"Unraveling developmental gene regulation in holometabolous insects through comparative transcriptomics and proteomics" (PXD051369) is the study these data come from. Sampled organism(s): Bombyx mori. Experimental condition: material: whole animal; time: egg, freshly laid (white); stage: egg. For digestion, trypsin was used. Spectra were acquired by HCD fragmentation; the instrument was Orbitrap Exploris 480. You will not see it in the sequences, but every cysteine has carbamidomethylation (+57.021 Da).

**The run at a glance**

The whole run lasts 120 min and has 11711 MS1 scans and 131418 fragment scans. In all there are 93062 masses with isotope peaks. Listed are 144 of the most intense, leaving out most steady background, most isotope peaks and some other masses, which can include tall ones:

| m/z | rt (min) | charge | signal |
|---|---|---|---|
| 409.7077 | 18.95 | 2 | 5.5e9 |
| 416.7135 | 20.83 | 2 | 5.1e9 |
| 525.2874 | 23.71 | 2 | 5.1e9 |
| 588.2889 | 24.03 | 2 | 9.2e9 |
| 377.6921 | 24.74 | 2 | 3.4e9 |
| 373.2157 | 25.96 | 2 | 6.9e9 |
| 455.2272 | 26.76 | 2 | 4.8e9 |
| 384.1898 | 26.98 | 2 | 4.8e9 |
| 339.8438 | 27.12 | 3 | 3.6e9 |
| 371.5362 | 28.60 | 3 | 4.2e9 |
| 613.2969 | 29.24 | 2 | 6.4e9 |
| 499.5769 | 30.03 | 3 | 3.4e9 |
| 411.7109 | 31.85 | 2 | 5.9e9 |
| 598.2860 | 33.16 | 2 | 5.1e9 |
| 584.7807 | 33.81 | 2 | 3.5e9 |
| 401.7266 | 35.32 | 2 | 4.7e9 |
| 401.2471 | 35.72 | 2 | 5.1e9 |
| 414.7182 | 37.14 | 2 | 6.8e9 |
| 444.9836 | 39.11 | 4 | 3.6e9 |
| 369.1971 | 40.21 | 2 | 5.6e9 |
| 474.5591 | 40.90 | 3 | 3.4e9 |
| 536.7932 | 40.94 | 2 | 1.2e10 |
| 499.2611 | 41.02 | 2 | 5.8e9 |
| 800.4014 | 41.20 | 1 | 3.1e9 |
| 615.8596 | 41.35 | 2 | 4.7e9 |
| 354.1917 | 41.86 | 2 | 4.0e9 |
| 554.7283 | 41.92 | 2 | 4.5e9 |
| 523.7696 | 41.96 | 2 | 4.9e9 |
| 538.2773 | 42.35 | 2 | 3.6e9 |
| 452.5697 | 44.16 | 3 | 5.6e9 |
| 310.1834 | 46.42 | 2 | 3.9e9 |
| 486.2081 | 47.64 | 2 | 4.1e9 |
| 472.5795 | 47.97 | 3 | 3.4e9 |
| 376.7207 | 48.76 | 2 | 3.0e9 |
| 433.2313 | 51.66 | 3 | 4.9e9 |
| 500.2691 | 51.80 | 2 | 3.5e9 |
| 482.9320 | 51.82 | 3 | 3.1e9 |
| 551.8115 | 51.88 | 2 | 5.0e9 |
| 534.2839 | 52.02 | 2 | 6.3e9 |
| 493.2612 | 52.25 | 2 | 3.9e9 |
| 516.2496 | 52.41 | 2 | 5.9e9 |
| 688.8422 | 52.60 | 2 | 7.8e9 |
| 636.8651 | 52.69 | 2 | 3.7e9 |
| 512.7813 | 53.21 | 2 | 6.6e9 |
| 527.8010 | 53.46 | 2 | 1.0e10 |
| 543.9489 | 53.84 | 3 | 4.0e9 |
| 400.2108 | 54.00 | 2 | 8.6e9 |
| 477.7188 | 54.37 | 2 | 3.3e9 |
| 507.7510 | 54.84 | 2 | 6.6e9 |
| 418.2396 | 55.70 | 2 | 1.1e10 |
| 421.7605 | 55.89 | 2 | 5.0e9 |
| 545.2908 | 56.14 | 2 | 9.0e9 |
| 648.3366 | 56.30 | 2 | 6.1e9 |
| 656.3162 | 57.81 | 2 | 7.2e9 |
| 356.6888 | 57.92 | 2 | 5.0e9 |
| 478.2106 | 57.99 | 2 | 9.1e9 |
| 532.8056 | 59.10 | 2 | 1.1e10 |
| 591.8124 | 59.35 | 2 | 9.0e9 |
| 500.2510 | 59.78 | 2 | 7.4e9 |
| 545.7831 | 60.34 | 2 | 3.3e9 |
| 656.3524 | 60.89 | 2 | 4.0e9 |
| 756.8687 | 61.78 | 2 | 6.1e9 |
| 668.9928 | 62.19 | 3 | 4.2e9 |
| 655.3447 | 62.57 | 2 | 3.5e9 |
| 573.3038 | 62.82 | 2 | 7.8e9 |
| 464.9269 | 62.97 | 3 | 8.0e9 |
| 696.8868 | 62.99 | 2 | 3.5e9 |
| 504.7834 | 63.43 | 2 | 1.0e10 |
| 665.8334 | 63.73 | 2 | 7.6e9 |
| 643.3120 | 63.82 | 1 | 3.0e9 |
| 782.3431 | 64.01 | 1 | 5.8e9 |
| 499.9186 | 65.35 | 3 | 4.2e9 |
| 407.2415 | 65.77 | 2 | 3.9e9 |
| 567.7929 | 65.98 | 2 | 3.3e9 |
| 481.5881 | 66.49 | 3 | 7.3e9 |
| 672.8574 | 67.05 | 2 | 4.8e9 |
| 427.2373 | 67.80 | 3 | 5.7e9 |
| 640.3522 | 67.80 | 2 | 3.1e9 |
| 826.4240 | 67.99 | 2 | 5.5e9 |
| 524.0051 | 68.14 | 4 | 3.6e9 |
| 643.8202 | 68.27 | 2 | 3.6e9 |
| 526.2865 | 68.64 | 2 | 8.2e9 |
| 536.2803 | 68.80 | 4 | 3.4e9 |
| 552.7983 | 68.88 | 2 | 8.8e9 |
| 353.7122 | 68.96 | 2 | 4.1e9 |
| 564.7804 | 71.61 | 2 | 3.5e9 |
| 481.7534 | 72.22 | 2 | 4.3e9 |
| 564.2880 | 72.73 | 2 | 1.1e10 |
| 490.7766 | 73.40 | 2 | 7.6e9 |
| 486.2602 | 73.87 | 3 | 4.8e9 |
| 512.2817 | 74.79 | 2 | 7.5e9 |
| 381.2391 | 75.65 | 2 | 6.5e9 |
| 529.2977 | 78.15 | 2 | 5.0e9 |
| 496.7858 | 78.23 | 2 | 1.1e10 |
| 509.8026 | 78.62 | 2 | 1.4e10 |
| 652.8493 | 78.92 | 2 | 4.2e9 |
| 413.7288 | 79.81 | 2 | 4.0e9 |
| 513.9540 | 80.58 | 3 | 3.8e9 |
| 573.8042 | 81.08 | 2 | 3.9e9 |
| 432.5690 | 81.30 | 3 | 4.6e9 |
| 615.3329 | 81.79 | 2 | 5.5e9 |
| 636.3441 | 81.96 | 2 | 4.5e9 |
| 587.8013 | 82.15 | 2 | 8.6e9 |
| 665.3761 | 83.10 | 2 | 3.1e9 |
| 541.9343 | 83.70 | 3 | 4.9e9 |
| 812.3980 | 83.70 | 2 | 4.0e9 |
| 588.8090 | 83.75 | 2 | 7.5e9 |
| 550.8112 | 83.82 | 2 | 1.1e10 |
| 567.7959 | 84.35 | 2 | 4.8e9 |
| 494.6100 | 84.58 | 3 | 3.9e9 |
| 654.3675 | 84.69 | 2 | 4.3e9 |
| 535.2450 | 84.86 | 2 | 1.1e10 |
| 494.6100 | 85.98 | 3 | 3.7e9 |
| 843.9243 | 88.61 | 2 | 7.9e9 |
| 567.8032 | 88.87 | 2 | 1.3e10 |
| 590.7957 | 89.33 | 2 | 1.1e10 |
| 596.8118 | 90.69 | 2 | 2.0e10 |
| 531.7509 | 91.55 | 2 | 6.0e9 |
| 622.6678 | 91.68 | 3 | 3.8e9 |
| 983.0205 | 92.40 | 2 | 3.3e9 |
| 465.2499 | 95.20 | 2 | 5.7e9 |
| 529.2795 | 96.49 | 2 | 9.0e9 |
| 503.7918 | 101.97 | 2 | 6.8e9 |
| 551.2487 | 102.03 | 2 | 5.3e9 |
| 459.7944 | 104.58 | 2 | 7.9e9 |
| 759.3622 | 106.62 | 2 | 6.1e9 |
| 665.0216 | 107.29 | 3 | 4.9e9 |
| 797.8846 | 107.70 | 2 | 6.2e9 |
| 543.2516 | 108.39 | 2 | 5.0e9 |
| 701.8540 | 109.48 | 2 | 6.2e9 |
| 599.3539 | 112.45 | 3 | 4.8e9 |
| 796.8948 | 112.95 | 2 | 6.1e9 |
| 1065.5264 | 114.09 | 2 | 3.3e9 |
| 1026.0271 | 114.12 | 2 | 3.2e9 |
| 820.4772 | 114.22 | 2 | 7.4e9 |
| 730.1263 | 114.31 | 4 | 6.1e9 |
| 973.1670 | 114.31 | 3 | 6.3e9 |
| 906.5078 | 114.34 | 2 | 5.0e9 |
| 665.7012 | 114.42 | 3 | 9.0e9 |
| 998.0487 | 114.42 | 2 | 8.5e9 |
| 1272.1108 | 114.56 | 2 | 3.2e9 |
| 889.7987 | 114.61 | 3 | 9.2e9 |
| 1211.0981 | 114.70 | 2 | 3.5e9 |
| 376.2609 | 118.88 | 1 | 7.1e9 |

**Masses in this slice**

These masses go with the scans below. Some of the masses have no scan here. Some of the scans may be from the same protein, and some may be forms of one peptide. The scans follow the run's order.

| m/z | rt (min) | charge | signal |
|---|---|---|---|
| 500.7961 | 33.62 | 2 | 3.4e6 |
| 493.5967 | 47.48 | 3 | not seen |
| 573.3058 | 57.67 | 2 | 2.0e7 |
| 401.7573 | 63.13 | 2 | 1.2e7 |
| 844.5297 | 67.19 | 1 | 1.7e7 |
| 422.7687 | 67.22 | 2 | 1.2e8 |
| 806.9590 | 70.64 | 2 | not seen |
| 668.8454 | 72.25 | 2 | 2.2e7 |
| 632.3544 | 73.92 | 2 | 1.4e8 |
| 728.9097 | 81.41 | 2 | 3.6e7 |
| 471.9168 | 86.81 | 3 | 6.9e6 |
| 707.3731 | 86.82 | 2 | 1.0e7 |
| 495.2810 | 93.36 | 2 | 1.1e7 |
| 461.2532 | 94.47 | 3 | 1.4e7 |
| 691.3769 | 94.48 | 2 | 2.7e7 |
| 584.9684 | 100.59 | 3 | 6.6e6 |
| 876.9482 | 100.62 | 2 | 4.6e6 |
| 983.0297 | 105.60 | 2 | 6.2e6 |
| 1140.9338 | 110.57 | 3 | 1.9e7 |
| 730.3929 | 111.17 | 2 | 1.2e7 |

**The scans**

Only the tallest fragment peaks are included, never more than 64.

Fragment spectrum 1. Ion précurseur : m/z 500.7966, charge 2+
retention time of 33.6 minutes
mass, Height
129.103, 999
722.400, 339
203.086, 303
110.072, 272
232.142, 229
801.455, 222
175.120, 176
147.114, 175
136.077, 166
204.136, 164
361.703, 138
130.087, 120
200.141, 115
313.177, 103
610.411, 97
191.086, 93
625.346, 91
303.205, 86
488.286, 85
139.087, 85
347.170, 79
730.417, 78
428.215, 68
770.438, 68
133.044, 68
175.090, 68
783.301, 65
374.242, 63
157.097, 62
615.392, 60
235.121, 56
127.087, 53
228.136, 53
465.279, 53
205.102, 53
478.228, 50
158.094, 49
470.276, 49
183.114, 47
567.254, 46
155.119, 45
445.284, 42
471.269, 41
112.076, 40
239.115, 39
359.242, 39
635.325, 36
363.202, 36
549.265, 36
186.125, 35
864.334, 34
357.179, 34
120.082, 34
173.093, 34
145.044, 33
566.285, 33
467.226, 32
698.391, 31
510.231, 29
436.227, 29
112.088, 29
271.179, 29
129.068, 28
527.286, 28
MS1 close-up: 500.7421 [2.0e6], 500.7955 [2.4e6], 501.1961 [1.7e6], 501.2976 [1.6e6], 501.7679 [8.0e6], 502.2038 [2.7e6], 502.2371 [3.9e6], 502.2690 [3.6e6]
Proposed sequence: AKAN[Deamidated]GLAAVGK (confidence 99%)
Peak assignments:
ion	m/z
y1-H2O	129.10
y9	801.46
y1	147.11
y2	204.14
y1-NH3	130.09
b2	200.14
y3	303.21
y8	730.42
y4	374.24
y7	615.39
internal AVG	228.14
y10^2	465.28
b2-NH3	183.11
y5	445.28
y2-H2O	186.13
internal AN[Deamidated]GL	357.18
b8	698.39
b3	271.18

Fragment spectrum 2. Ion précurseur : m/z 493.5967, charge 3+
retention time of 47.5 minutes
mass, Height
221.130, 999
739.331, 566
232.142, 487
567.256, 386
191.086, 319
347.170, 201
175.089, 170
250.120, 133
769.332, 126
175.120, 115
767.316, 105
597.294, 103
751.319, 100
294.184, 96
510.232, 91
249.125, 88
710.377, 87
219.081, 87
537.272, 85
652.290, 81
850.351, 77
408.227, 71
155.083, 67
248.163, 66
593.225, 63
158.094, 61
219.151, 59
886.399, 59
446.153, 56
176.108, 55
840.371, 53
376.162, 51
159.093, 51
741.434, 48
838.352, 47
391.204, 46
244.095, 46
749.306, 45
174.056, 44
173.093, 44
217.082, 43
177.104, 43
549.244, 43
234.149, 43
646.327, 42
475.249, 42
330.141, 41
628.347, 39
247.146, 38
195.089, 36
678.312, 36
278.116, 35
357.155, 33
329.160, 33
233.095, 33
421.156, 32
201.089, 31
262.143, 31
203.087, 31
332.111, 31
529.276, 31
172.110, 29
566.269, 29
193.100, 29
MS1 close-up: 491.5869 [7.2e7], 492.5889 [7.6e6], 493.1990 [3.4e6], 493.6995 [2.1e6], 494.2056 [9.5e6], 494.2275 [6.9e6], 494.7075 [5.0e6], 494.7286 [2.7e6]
Proposed sequence: no peptide assigned

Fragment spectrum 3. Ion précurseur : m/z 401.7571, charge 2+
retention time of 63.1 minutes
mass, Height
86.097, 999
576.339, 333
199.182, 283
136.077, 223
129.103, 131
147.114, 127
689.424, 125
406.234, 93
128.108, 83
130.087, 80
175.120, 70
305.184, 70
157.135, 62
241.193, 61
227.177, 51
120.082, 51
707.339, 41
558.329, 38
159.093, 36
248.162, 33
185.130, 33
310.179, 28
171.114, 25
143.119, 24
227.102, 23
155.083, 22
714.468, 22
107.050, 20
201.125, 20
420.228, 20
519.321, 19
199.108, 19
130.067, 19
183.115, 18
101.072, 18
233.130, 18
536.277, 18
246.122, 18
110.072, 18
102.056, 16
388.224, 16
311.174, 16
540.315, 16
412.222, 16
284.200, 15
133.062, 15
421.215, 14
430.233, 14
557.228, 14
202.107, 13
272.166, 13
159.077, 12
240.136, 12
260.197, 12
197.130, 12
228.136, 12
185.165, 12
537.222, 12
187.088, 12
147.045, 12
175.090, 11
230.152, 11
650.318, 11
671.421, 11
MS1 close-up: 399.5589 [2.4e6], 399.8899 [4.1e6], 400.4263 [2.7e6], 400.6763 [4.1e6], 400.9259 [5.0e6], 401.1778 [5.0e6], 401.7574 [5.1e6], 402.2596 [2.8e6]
Proposed sequence: LLGLTGTK (confidence 99%)
Peak assignments:
ion	m/z
imm L/I	86.10
y6	576.34
a2	199.18
y1-H2O	129.10
y1	147.11
y7	689.42
y4	406.23
y1-NH3	130.09
y3	305.18
b2	227.18
y6-H2O	558.33
y2	248.16
internal LG	171.11
internal LG-CO	143.12
y5	519.32
y4-H2O	388.22
b3	284.20
internal TG	159.08
y2-H2O	230.15

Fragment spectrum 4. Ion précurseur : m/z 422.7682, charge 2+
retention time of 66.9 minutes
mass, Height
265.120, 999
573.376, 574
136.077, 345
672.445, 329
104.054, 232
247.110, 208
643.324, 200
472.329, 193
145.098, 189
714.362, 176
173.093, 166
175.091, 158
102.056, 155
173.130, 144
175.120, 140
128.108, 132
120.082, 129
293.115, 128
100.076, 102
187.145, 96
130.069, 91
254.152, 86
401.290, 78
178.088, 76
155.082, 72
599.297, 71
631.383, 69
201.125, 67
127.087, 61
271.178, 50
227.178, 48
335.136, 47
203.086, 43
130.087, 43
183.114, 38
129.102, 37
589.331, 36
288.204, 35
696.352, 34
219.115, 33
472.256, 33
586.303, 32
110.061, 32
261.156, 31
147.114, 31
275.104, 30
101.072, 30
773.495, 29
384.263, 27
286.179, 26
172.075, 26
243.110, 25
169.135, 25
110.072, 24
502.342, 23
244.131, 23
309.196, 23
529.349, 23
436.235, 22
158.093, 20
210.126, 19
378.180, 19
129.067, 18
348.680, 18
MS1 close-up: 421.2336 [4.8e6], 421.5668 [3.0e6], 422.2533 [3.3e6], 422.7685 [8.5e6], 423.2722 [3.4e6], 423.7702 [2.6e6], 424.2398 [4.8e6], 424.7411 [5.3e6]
Proposed sequence: ATVTALLR (confidence 99%)
Peak assignments:
ion	m/z
y5	573.38
y6	672.45
y4	472.33
a2	145.10
b2	173.09
y1	175.12
b3-H2O	254.15
y3	401.29
b2-H2O	155.08
y2-NH3	271.18
y2	288.20
y7	773.50
y3-NH3	384.26
internal TAL	286.18
y1-NH3	158.09

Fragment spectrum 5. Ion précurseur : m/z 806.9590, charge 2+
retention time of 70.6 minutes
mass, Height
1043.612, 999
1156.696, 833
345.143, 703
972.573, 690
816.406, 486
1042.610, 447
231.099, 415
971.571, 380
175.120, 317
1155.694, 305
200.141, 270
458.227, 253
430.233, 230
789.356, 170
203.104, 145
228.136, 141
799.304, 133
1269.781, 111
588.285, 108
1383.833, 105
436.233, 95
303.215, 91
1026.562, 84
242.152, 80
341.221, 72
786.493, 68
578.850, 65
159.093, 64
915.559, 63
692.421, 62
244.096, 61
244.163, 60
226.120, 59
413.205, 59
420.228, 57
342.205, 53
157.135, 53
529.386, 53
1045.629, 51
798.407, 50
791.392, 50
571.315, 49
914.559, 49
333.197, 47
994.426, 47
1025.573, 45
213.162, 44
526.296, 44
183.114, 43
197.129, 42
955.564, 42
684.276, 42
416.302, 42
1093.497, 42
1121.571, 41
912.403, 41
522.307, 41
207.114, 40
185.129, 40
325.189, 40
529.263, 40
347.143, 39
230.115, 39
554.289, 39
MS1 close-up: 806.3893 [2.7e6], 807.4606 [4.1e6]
Proposed sequence: TENILAGQQELIKR (confidence 99%)
Peak assignments:
ion	m/z
b3	345.14
y9	1042.61
b2	231.10
y8	971.57
y1	175.12
y10	1155.69
b4	458.23
a4	430.23
a2	203.10
y2	303.22
internal LAG	242.15
internal NIL	341.22
y6	786.49
y4	529.39
b5	571.32
y9-NH3	1025.57
y3	416.30
b5-NH3	554.29

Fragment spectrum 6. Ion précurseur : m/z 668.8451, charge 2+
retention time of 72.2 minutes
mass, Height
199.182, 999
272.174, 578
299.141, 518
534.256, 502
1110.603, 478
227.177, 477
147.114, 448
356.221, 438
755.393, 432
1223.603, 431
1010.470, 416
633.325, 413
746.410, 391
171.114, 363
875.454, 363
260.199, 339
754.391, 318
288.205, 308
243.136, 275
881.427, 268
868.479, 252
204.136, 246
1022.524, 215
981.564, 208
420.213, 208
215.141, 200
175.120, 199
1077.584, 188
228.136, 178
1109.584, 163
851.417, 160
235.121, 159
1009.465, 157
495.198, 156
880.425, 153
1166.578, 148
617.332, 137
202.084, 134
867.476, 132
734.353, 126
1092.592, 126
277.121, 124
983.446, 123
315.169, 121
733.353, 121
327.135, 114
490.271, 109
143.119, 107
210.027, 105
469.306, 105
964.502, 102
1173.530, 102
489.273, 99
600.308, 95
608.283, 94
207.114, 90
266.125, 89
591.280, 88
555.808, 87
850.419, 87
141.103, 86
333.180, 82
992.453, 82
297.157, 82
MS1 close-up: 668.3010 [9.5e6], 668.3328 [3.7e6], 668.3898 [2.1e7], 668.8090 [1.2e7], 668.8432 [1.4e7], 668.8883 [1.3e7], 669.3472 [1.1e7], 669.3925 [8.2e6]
Proposed sequence: IGGSFELVNSEGK (confidence 99%)
Peak assignments:
ion	m/z
y5	534.26
y1	147.11
y12	1223.60
y6	633.33
y7	746.41
b2	171.11
y8	875.45
y2	204.14
y9	1022.52
y4	420.21
b3	228.14
y11	1166.58
internal GGS	202.08
b4	315.17
a2	143.12
b6	591.28
y3	333.18
b4-H2O	297.16
Probable co-eluting peptide: LIELIHQNDLK [z=2] - b2 227.18, y2 260.20, b3 356.22, b4 469.31, y4 489.27, y5 617.33, y6 754.39, y7 867.48

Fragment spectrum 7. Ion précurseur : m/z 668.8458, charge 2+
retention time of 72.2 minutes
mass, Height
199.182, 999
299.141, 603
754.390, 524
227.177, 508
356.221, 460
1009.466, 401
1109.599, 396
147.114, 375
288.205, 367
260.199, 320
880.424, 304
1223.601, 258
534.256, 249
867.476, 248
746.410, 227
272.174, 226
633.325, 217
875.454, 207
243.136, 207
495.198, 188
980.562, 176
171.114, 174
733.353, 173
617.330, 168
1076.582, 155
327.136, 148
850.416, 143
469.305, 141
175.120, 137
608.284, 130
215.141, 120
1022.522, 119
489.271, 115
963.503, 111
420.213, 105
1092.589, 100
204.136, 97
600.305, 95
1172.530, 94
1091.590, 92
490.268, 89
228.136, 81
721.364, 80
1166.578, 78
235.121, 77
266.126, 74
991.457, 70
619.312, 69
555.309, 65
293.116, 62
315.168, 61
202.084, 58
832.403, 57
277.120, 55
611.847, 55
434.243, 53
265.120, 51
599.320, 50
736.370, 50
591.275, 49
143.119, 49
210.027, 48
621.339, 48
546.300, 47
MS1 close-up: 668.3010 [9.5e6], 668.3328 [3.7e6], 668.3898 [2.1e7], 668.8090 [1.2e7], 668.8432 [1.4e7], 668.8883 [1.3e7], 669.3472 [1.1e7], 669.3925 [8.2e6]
The same precursor as scan 6 and at about the same time. Shared peaks include that scan's y4, y5, y6, y7, y8, y9, y11 and y12.
Proposed sequence: IGGSFELVNSEGK (confidence 99%)
Peak assignments:
ion	m/z
y1	147.11
y12	1223.60
y5	534.26
y7	746.41
y6	633.33
y8	875.45
b2	171.11
y9	1022.52
y4	420.21
y2	204.14
b3	228.14
y11	1166.58
b4	315.17
internal GGS	202.08
a2	143.12
Probable co-eluting peptide: LIELIHQNDLK [z=2] - b2 227.18, y2 260.20, b3 356.22, b4 469.31, y4 489.27, y5 617.33, y6 754.39, y7 867.48, y8 980.56, b9 1076.58, y9 1109.60

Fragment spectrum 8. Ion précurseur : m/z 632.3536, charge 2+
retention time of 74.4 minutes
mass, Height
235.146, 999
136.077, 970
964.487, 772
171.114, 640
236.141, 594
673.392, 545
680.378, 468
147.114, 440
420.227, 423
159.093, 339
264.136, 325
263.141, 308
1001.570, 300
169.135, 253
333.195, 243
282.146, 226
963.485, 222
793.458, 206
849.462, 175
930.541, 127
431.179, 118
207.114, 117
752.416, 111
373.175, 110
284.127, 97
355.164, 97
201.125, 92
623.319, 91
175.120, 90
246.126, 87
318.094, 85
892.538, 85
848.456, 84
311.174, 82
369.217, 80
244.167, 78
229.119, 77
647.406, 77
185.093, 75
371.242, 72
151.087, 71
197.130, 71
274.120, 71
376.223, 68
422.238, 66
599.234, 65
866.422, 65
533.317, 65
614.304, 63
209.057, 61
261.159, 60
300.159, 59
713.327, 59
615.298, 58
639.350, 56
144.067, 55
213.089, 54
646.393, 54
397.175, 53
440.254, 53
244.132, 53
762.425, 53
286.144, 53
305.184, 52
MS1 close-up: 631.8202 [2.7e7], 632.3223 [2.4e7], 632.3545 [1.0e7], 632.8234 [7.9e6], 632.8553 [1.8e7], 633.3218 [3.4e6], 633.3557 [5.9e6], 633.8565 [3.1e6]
Proposed sequence: YVAGSIPSLAASK (confidence 99%)
Peak assignments:
ion	m/z
a2	235.15
imm Y	136.08
y7	673.39
y1	147.11
b2	263.14
y11	1001.57
internal PSLA	369.22
y4	376.22
internal PSLAA	440.25
y3	305.18
Probable co-eluting peptide: ETAAVIPPDVPR [z=2] - y1 175.12, y3 371.24, b4 373.18, y6 680.38, y7 793.46

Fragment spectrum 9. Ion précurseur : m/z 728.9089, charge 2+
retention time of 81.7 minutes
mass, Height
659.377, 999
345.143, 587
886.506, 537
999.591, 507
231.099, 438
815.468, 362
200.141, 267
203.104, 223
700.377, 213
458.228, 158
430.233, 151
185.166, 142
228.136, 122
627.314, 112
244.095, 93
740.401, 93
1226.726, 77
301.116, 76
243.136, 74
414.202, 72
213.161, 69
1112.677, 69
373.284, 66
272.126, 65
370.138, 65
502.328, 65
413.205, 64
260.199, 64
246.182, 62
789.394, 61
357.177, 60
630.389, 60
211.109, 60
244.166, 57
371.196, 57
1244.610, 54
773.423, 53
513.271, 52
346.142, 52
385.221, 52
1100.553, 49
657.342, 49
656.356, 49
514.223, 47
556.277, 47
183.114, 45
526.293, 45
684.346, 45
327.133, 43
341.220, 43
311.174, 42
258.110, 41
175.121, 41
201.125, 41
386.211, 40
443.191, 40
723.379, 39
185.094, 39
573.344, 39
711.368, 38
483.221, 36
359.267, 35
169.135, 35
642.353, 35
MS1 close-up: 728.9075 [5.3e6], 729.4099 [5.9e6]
Compared with scan 5, this peptide measures about 156.10 Da lighter. The peaks in common include that scan's b2, b3 and b4. Shifted by that mass: that scan's y3 to 260.20 (y2 here), y4 to 373.28 (y3 here), y6 to 630.39 (y5 here), y8 to 815.47 (y7 here), y9 to 886.51 (y8 here).
Proposed sequence: TENILAGQQELIK (confidence 99%)
Peak assignments:
ion	m/z
b3	345.14
y8	886.51
y9	999.59
b2	231.10
y7	815.47
internal NI-CO	200.14
a2	203.10
b4	458.23
a4	430.23
internal NI	228.14
internal EN	244.10
y11	1226.73
internal EL	243.14
y10	1112.68
y3	373.28
y4	502.33
y2	260.20
internal ENI	357.18
y5	630.39
internal QEL	371.20
b3-H2O	327.13
internal NIL	341.22
internal QE	258.11
internal GQQE	443.19
b6	642.35

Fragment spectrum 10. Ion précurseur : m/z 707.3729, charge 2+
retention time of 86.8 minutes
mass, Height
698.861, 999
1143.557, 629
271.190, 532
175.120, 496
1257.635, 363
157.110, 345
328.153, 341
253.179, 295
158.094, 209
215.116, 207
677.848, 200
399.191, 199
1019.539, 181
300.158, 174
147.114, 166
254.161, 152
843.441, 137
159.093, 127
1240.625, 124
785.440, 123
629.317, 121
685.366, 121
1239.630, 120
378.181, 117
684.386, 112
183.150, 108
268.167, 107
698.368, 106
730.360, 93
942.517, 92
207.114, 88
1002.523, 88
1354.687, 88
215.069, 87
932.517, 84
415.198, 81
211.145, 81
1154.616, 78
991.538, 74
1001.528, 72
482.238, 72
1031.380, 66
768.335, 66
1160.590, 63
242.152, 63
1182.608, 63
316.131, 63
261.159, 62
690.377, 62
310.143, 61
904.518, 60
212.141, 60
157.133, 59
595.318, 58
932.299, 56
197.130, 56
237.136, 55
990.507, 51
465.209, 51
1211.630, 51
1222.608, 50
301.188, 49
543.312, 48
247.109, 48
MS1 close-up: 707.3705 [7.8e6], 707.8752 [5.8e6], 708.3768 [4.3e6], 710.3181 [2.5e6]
Proposed sequence: RPW[Dioxidation]VLTFSYGR (confidence 90%)
Peak assignments:
ion	m/z
p-NH3^2	698.86
y9-NH3	1143.56
y1	175.12
y10	1257.64
y1-H2O	157.11
y1-NH3	158.09
y2-NH3	215.12
b8	1019.54
b2	254.16
y7	843.44
imm W	159.09
y10-NH3	1240.63
b6	785.44
y5	629.32
b10	1239.63
y3-NH3	378.18
b5	684.39
p-H2O^2	698.37
y6	730.36
y8	942.52
b8-NH3	1002.52
b7	932.52
a9	1154.62
b8-H2O	1001.53
y4	482.24
y9	1160.59
b9	1182.61
internal PW[Dioxidation]	316.13
a7	904.52
b2-NH3	237.14
y4-NH3	465.21
a10	1211.63
b10-NH3	1222.61

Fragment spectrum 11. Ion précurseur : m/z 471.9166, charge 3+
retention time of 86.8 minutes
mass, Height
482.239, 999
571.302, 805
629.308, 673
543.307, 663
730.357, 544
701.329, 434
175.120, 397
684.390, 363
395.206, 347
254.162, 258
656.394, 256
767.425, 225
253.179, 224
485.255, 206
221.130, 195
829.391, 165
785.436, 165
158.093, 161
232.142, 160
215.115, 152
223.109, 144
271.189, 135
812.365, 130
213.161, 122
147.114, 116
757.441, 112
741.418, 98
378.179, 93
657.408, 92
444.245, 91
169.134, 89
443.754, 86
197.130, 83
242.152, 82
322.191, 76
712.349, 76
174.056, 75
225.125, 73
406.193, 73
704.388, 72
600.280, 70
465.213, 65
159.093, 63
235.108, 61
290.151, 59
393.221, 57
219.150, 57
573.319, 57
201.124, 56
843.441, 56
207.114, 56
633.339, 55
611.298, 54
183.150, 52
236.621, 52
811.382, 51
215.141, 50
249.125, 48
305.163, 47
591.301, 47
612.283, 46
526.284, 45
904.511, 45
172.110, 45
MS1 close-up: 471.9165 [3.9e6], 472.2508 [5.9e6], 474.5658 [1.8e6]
The same neutral mass as scan 10, at another charge and at about the same time. Recurring here: that scan's b2, b5, b6, y1, y4, y5, y6 and y7.
Proposed sequence: RPW[Dioxidation]VLTFSYGR (confidence 90%)
Peak assignments:
ion	m/z
y4	482.24
b4	571.30
y5	629.31
a4	543.31
y6	730.36
y1	175.12
b5	684.39
y3	395.21
b2	254.16
a5	656.39
b6-H2O	767.43
internal TF-CO	221.13
b6	785.44
y1-NH3	158.09
y2	232.14
y2-NH3	215.12
internal VL	213.16
a6	757.44
y3-NH3	378.18
internal LT-H2O	197.13
y6-H2O	712.35
y4-NH3	465.21
imm W	159.09
internal FS	235.11
b6^2	393.22
y7	843.44
internal FS-CO	207.11
y5-H2O	611.30
b3^2	236.62
internal LT	215.14
internal TF	249.13
y5-NH3	612.28

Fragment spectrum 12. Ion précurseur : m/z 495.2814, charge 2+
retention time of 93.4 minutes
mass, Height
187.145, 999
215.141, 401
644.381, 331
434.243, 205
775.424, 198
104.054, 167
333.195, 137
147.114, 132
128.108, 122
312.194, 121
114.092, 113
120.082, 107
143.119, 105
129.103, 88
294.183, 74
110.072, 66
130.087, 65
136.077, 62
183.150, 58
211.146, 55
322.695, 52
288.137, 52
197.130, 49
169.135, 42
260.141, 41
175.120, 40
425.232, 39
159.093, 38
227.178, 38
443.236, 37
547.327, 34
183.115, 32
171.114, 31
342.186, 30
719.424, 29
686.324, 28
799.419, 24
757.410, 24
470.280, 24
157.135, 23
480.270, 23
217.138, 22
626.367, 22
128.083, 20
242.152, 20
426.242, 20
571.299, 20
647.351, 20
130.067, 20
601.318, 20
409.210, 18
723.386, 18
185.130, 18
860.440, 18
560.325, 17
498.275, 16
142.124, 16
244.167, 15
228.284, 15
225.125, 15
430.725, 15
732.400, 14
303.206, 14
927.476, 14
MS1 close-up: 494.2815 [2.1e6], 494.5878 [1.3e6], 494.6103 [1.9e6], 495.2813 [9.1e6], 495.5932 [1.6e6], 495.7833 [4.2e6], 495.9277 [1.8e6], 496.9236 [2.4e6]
Proposed sequence: TLMPITWK (confidence 99%)
Peak assignments:
ion	m/z
a2	187.15
b2	215.14
y5	644.38
y3	434.24
y6	775.42
imm M	104.05
y2	333.20
y1	147.11
internal PIT	312.19
y1-H2O	129.10
internal PIT-H2O	294.18
y1-NH3	130.09
internal PI-CO	183.15
internal PI	211.15
y5^2	322.70
internal TW	288.14
b2-H2O	197.13
internal TW-CO	260.14
imm W	159.09
b4	443.24
y4	547.33
internal LMP	342.19
y6-H2O	757.41
y5-H2O	626.37
internal PITW	498.28

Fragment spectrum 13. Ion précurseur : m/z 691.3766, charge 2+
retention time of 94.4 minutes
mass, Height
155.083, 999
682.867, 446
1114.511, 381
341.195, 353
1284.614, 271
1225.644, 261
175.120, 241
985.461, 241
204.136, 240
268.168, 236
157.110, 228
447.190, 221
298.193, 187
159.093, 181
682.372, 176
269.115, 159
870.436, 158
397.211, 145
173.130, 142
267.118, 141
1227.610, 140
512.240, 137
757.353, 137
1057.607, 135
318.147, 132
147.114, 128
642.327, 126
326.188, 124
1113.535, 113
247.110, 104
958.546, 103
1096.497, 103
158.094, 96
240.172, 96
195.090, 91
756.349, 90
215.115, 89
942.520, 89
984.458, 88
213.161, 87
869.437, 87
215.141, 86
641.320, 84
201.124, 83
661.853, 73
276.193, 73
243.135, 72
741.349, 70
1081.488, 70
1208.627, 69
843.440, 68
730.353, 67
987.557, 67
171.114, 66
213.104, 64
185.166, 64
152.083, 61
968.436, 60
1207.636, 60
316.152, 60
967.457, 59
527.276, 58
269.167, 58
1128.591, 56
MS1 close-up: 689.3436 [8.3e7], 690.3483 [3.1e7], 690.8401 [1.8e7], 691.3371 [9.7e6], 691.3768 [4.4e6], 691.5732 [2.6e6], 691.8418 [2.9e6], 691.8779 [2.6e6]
Relative to scan 11, the neutral mass is about 31.99 Da lighter. Recurring here: scan 11's y1, y6 and y7.
Proposed sequence: RPWVLTFSYGR (confidence 99%)
Peak assignments:
ion	m/z
p-NH3^2	682.87
y10	1225.64
y1	175.12
y1-H2O	157.11
imm W	159.09
p-H2O^2	682.37
y1-NH3	158.09
y2-NH3	215.12
y8	942.52
y10-NH3	1208.63
y7	843.44
y6	730.35
b8	987.56
b10	1207.64
y9	1128.59

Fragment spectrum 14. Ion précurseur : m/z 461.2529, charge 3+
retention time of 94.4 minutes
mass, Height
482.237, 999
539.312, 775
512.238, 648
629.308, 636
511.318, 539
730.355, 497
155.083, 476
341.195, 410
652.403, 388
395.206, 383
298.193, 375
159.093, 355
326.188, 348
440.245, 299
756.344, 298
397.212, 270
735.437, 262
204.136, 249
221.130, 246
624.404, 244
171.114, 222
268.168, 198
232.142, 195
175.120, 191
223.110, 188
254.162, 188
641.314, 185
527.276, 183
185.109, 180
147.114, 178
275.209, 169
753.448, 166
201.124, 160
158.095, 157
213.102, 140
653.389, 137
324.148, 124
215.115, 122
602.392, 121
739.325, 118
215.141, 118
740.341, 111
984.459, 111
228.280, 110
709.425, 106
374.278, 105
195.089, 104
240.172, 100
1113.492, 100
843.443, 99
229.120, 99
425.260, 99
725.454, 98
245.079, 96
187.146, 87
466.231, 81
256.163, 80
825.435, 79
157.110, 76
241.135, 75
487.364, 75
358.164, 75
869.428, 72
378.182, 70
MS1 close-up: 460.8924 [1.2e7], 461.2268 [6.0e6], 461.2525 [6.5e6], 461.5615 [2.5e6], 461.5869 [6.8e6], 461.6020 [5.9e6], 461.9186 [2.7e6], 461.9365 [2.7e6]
Same neutral mass as scan 13, in a different charge state and at about the same time. Shared peaks include scan 13's y1, y6 and y7.
Proposed sequence: RPWVLTFSYGR (confidence 99%)
Peak assignments:
ion	m/z
y4	482.24
b4	539.31
y5	629.31
a4	511.32
y6	730.36
b5	652.40
y3	395.21
imm W	159.09
b3	440.25
b6-H2O	735.44
a5	624.40
y2	232.14
y1	175.12
b2	254.16
b6	753.45
y1-NH3	158.10
y2-NH3	215.12
internal LT	215.14
y7	843.44
a6	725.45
internal LT-CO	187.15
y7-H2O	825.44
y1-H2O	157.11
y3-NH3	378.18

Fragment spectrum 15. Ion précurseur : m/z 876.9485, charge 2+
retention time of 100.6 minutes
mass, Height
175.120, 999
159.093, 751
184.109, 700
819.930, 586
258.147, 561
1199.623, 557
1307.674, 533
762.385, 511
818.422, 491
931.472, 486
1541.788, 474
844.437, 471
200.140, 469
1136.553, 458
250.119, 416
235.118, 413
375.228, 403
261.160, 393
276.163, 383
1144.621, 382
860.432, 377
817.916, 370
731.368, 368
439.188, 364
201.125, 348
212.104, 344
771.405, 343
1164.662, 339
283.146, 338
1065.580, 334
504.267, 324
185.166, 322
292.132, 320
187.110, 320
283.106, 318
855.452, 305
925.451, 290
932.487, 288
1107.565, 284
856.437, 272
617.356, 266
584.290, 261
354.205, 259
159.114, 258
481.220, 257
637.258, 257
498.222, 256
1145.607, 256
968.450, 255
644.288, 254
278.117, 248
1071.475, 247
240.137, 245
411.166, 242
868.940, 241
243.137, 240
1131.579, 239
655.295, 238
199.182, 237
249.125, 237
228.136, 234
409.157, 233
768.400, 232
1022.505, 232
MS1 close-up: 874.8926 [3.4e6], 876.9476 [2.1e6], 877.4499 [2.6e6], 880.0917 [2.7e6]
Proposed sequence: NPPHSIEDFVIEVEK (confidence 99%)
Peak assignments:
ion	m/z
a2	184.11
y14^2	819.93
y2-H2O	258.15
y11	1307.67
y13-H2O^2	762.39
y13	1541.79
b10	1136.55
y3	375.23
y2	276.16
b2	212.10
y13^2	771.41
y4	504.27
b3-NH3	292.13
y9	1107.57
y5	617.36

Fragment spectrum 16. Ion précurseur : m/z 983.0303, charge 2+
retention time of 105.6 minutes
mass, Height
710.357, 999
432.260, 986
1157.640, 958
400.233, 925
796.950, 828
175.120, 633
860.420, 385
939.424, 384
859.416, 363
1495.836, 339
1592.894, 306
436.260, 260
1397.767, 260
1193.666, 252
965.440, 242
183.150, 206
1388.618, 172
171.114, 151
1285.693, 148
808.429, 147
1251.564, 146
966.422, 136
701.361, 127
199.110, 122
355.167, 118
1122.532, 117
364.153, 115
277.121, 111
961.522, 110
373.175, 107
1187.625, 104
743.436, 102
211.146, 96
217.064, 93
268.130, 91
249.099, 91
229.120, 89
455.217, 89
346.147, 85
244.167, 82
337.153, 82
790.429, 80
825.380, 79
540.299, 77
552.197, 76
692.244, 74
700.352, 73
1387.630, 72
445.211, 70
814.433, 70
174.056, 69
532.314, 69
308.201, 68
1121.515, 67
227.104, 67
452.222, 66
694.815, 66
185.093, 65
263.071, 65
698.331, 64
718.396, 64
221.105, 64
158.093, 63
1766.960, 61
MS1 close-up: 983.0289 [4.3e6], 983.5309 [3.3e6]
Proposed sequence: TPSSPPLQPVFISVDPQR (confidence 99%)
Peak assignments:
ion	m/z
y10	1157.64
y3	400.23
y14^2	796.95
y1	175.12
y13	1495.84
y14	1592.89
internal PPLQ	436.26
internal PL-CO	183.15
a2	171.11
y11	1285.69
b8	808.43
y6	701.36
b2	199.11
b4-H2O	355.17
y8	961.52
b4	373.18
internal PL	211.15
b3-H2O	268.13
internal PPL	308.20
b5-H2O	452.22
internal PS	185.09
y1-NH3	158.09
y16	1766.96

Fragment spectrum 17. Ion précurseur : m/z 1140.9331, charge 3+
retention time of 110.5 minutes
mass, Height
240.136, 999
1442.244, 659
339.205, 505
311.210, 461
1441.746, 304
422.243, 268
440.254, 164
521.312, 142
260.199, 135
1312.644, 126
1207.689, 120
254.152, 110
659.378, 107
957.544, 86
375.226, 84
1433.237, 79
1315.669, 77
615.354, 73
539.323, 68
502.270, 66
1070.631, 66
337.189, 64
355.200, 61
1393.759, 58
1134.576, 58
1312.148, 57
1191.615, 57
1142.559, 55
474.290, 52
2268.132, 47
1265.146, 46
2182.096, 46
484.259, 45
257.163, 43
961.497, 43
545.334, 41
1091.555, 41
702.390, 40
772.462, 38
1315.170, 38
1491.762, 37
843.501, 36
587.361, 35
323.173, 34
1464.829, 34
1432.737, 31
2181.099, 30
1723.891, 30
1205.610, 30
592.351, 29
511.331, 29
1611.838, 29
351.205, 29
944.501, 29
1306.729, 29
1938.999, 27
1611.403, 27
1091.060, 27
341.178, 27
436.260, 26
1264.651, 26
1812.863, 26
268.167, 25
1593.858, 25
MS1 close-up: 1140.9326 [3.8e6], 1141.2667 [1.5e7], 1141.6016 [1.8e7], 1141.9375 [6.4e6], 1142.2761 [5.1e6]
Proposed sequence: TVPAAVPGVTFLSGGQSEEEASVHLNAINAVDLK (confidence 99%)
Peak assignments:
ion	m/z
internal PAA	240.14
y28^2 13C	1442.24
internal VPAA	339.21
y28^2	1441.75
b5-H2O	422.24
b5	440.25
b6-H2O	521.31
y2	260.20
y11	1207.69
internal VPG	254.15
y6	659.38
y9	957.54
y3	375.23
y28-NH3^2	1433.24
y25^2 13C	1315.67
internal PGVTFL	615.35
b6	539.32
internal PGVTF	502.27
y10	1070.63
internal PGVT	355.20
y22^2	1134.58
y22	2268.13
y24^2 13C	1265.15
y21 13C	2182.10
y5	545.33
y21^2 13C	1091.56
y7	772.46
y25^2	1315.17
y8	843.50
y14	1464.83
y28-H2O^2	1432.74
y21	2181.10
a6	511.33
b4-H2O	351.21
y18	1939.00
y21^2	1091.06
internal PAAVP	436.26
y24^2	1264.65
internal VPA	268.17

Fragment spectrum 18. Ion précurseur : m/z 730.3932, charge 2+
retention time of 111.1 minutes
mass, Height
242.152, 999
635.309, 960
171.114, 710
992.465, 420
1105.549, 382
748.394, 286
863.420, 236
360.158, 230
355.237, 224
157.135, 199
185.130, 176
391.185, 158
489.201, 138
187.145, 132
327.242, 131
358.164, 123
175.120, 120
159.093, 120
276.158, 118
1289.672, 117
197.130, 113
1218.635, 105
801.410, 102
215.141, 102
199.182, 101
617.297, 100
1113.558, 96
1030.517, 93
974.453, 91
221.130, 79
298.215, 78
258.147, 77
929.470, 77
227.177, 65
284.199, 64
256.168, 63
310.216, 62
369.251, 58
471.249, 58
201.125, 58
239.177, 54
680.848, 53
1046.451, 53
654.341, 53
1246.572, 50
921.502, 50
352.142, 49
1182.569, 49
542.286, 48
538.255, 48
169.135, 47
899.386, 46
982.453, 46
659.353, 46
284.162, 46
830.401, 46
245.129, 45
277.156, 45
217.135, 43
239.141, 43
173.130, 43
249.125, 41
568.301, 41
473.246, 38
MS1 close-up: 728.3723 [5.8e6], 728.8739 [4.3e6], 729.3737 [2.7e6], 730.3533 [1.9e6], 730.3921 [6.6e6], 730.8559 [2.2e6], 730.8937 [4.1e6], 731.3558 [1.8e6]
Proposed sequence: AVALLEDLPFDEK (confidence 99%)
Peak assignments:
ion	m/z
b3	242.15
y5	635.31
b2	171.11
y8	992.47
y9	1105.55
y6	748.39
y7	863.42
internal PFD	360.16
b4	355.24
internal AL-CO	157.14
internal AL	185.13
y3	391.19
internal PFDE	489.20
a4	327.24
internal LED	358.16
y2	276.16
y11	1289.67
y10	1218.64
internal LL-CO	199.18
y5-H2O	617.30
y8-H2O	974.45
internal ALL	298.22
y2-H2O	258.15
internal LL	227.18
internal VAL	284.20
internal LLED	471.25
y4	538.26
internal PF	245.13
internal PF-CO	217.14
internal DLPF	473.25

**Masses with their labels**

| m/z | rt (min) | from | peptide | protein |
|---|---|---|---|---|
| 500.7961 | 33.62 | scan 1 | AKAN[Deamidated]GLAAVGK | Fructose-bisphosphate aldolase (A0A8R2DMD5) |
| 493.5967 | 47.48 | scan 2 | no label | - |
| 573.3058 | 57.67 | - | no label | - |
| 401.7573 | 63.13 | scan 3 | LLGLTGTK | Thioredoxin domain-containing protein (A0A8R1WKD6) |
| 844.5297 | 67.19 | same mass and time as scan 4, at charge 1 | ATVTALLR | Fructose-bisphosphate aldolase (A0A8R2DMD5) |
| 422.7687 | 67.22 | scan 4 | ATVTALLR | Fructose-bisphosphate aldolase (A0A8R2DMD5) |
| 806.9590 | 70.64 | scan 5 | TENILAGQQELIKR | Fructose-bisphosphate aldolase (A0A8R2DMD5) |
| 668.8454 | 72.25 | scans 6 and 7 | IGGSFELVNSEGK | Thioredoxin domain-containing protein (A0A8R1WKD6) |
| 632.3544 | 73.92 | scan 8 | YVAGSIPSLAASK | Fructose-bisphosphate aldolase (A0A8R2DMD5) |
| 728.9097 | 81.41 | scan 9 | TENILAGQQELIK | Fructose-bisphosphate aldolase (A0A8R2DMD5) |
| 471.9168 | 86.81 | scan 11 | RPW[Dioxidation]VLTFSYGR | Fructose-bisphosphate aldolase (A0A8R2DMD5) |
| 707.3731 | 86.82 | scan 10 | RPW[Dioxidation]VLTFSYGR | Fructose-bisphosphate aldolase (A0A8R2DMD5) |
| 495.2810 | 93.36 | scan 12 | TLMPITWK | Thioredoxin domain-containing protein (A0A8R1WKD6) |
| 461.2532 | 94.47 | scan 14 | RPWVLTFSYGR | Fructose-bisphosphate aldolase (A0A8R2DMD5) |
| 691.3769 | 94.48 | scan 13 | RPWVLTFSYGR | Fructose-bisphosphate aldolase (A0A8R2DMD5) |
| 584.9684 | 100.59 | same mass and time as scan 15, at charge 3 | NPPHSIEDFVIEVEK | Salivary secreted ribonuclease (Q1HQB1) |
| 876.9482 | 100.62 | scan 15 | NPPHSIEDFVIEVEK | Salivary secreted ribonuclease (Q1HQB1) |
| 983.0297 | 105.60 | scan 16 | TPSSPPLQPVFISVDPQR | Thioredoxin domain-containing protein (A0A8R1WKD6) |
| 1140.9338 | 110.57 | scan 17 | TVPAAVPGVTFLSGGQSEEEASVHLNAINAVDLK | Fructose-bisphosphate aldolase (A0A8R2DMD5) |
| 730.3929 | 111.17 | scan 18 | AVALLEDLPFDEK | Salivary secreted ribonuclease (Q1HQB1) |

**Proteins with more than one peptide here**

- Scans 1, 4, 5, 8, 9, 10, 11, 13, 14 and 17: 7 peptides of Fructose-bisphosphate aldolase (778467, A0A8R2DMD5). These scans cover residues 280-332 and 346-383 of its 417 residues.
- Scans 3, 6, 7, 12 and 16: 4 peptides of Thioredoxin domain-containing protein (A0A8R1WKD6). These scans cover residues 34-41, 81-93, 135-152 and 169-176 of its 251 residues.
- Scans 15 and 18: 2 peptides of Salivary secreted ribonuclease (732881, Q1HQB1). These scans cover residues 36-63 of its 100 residues.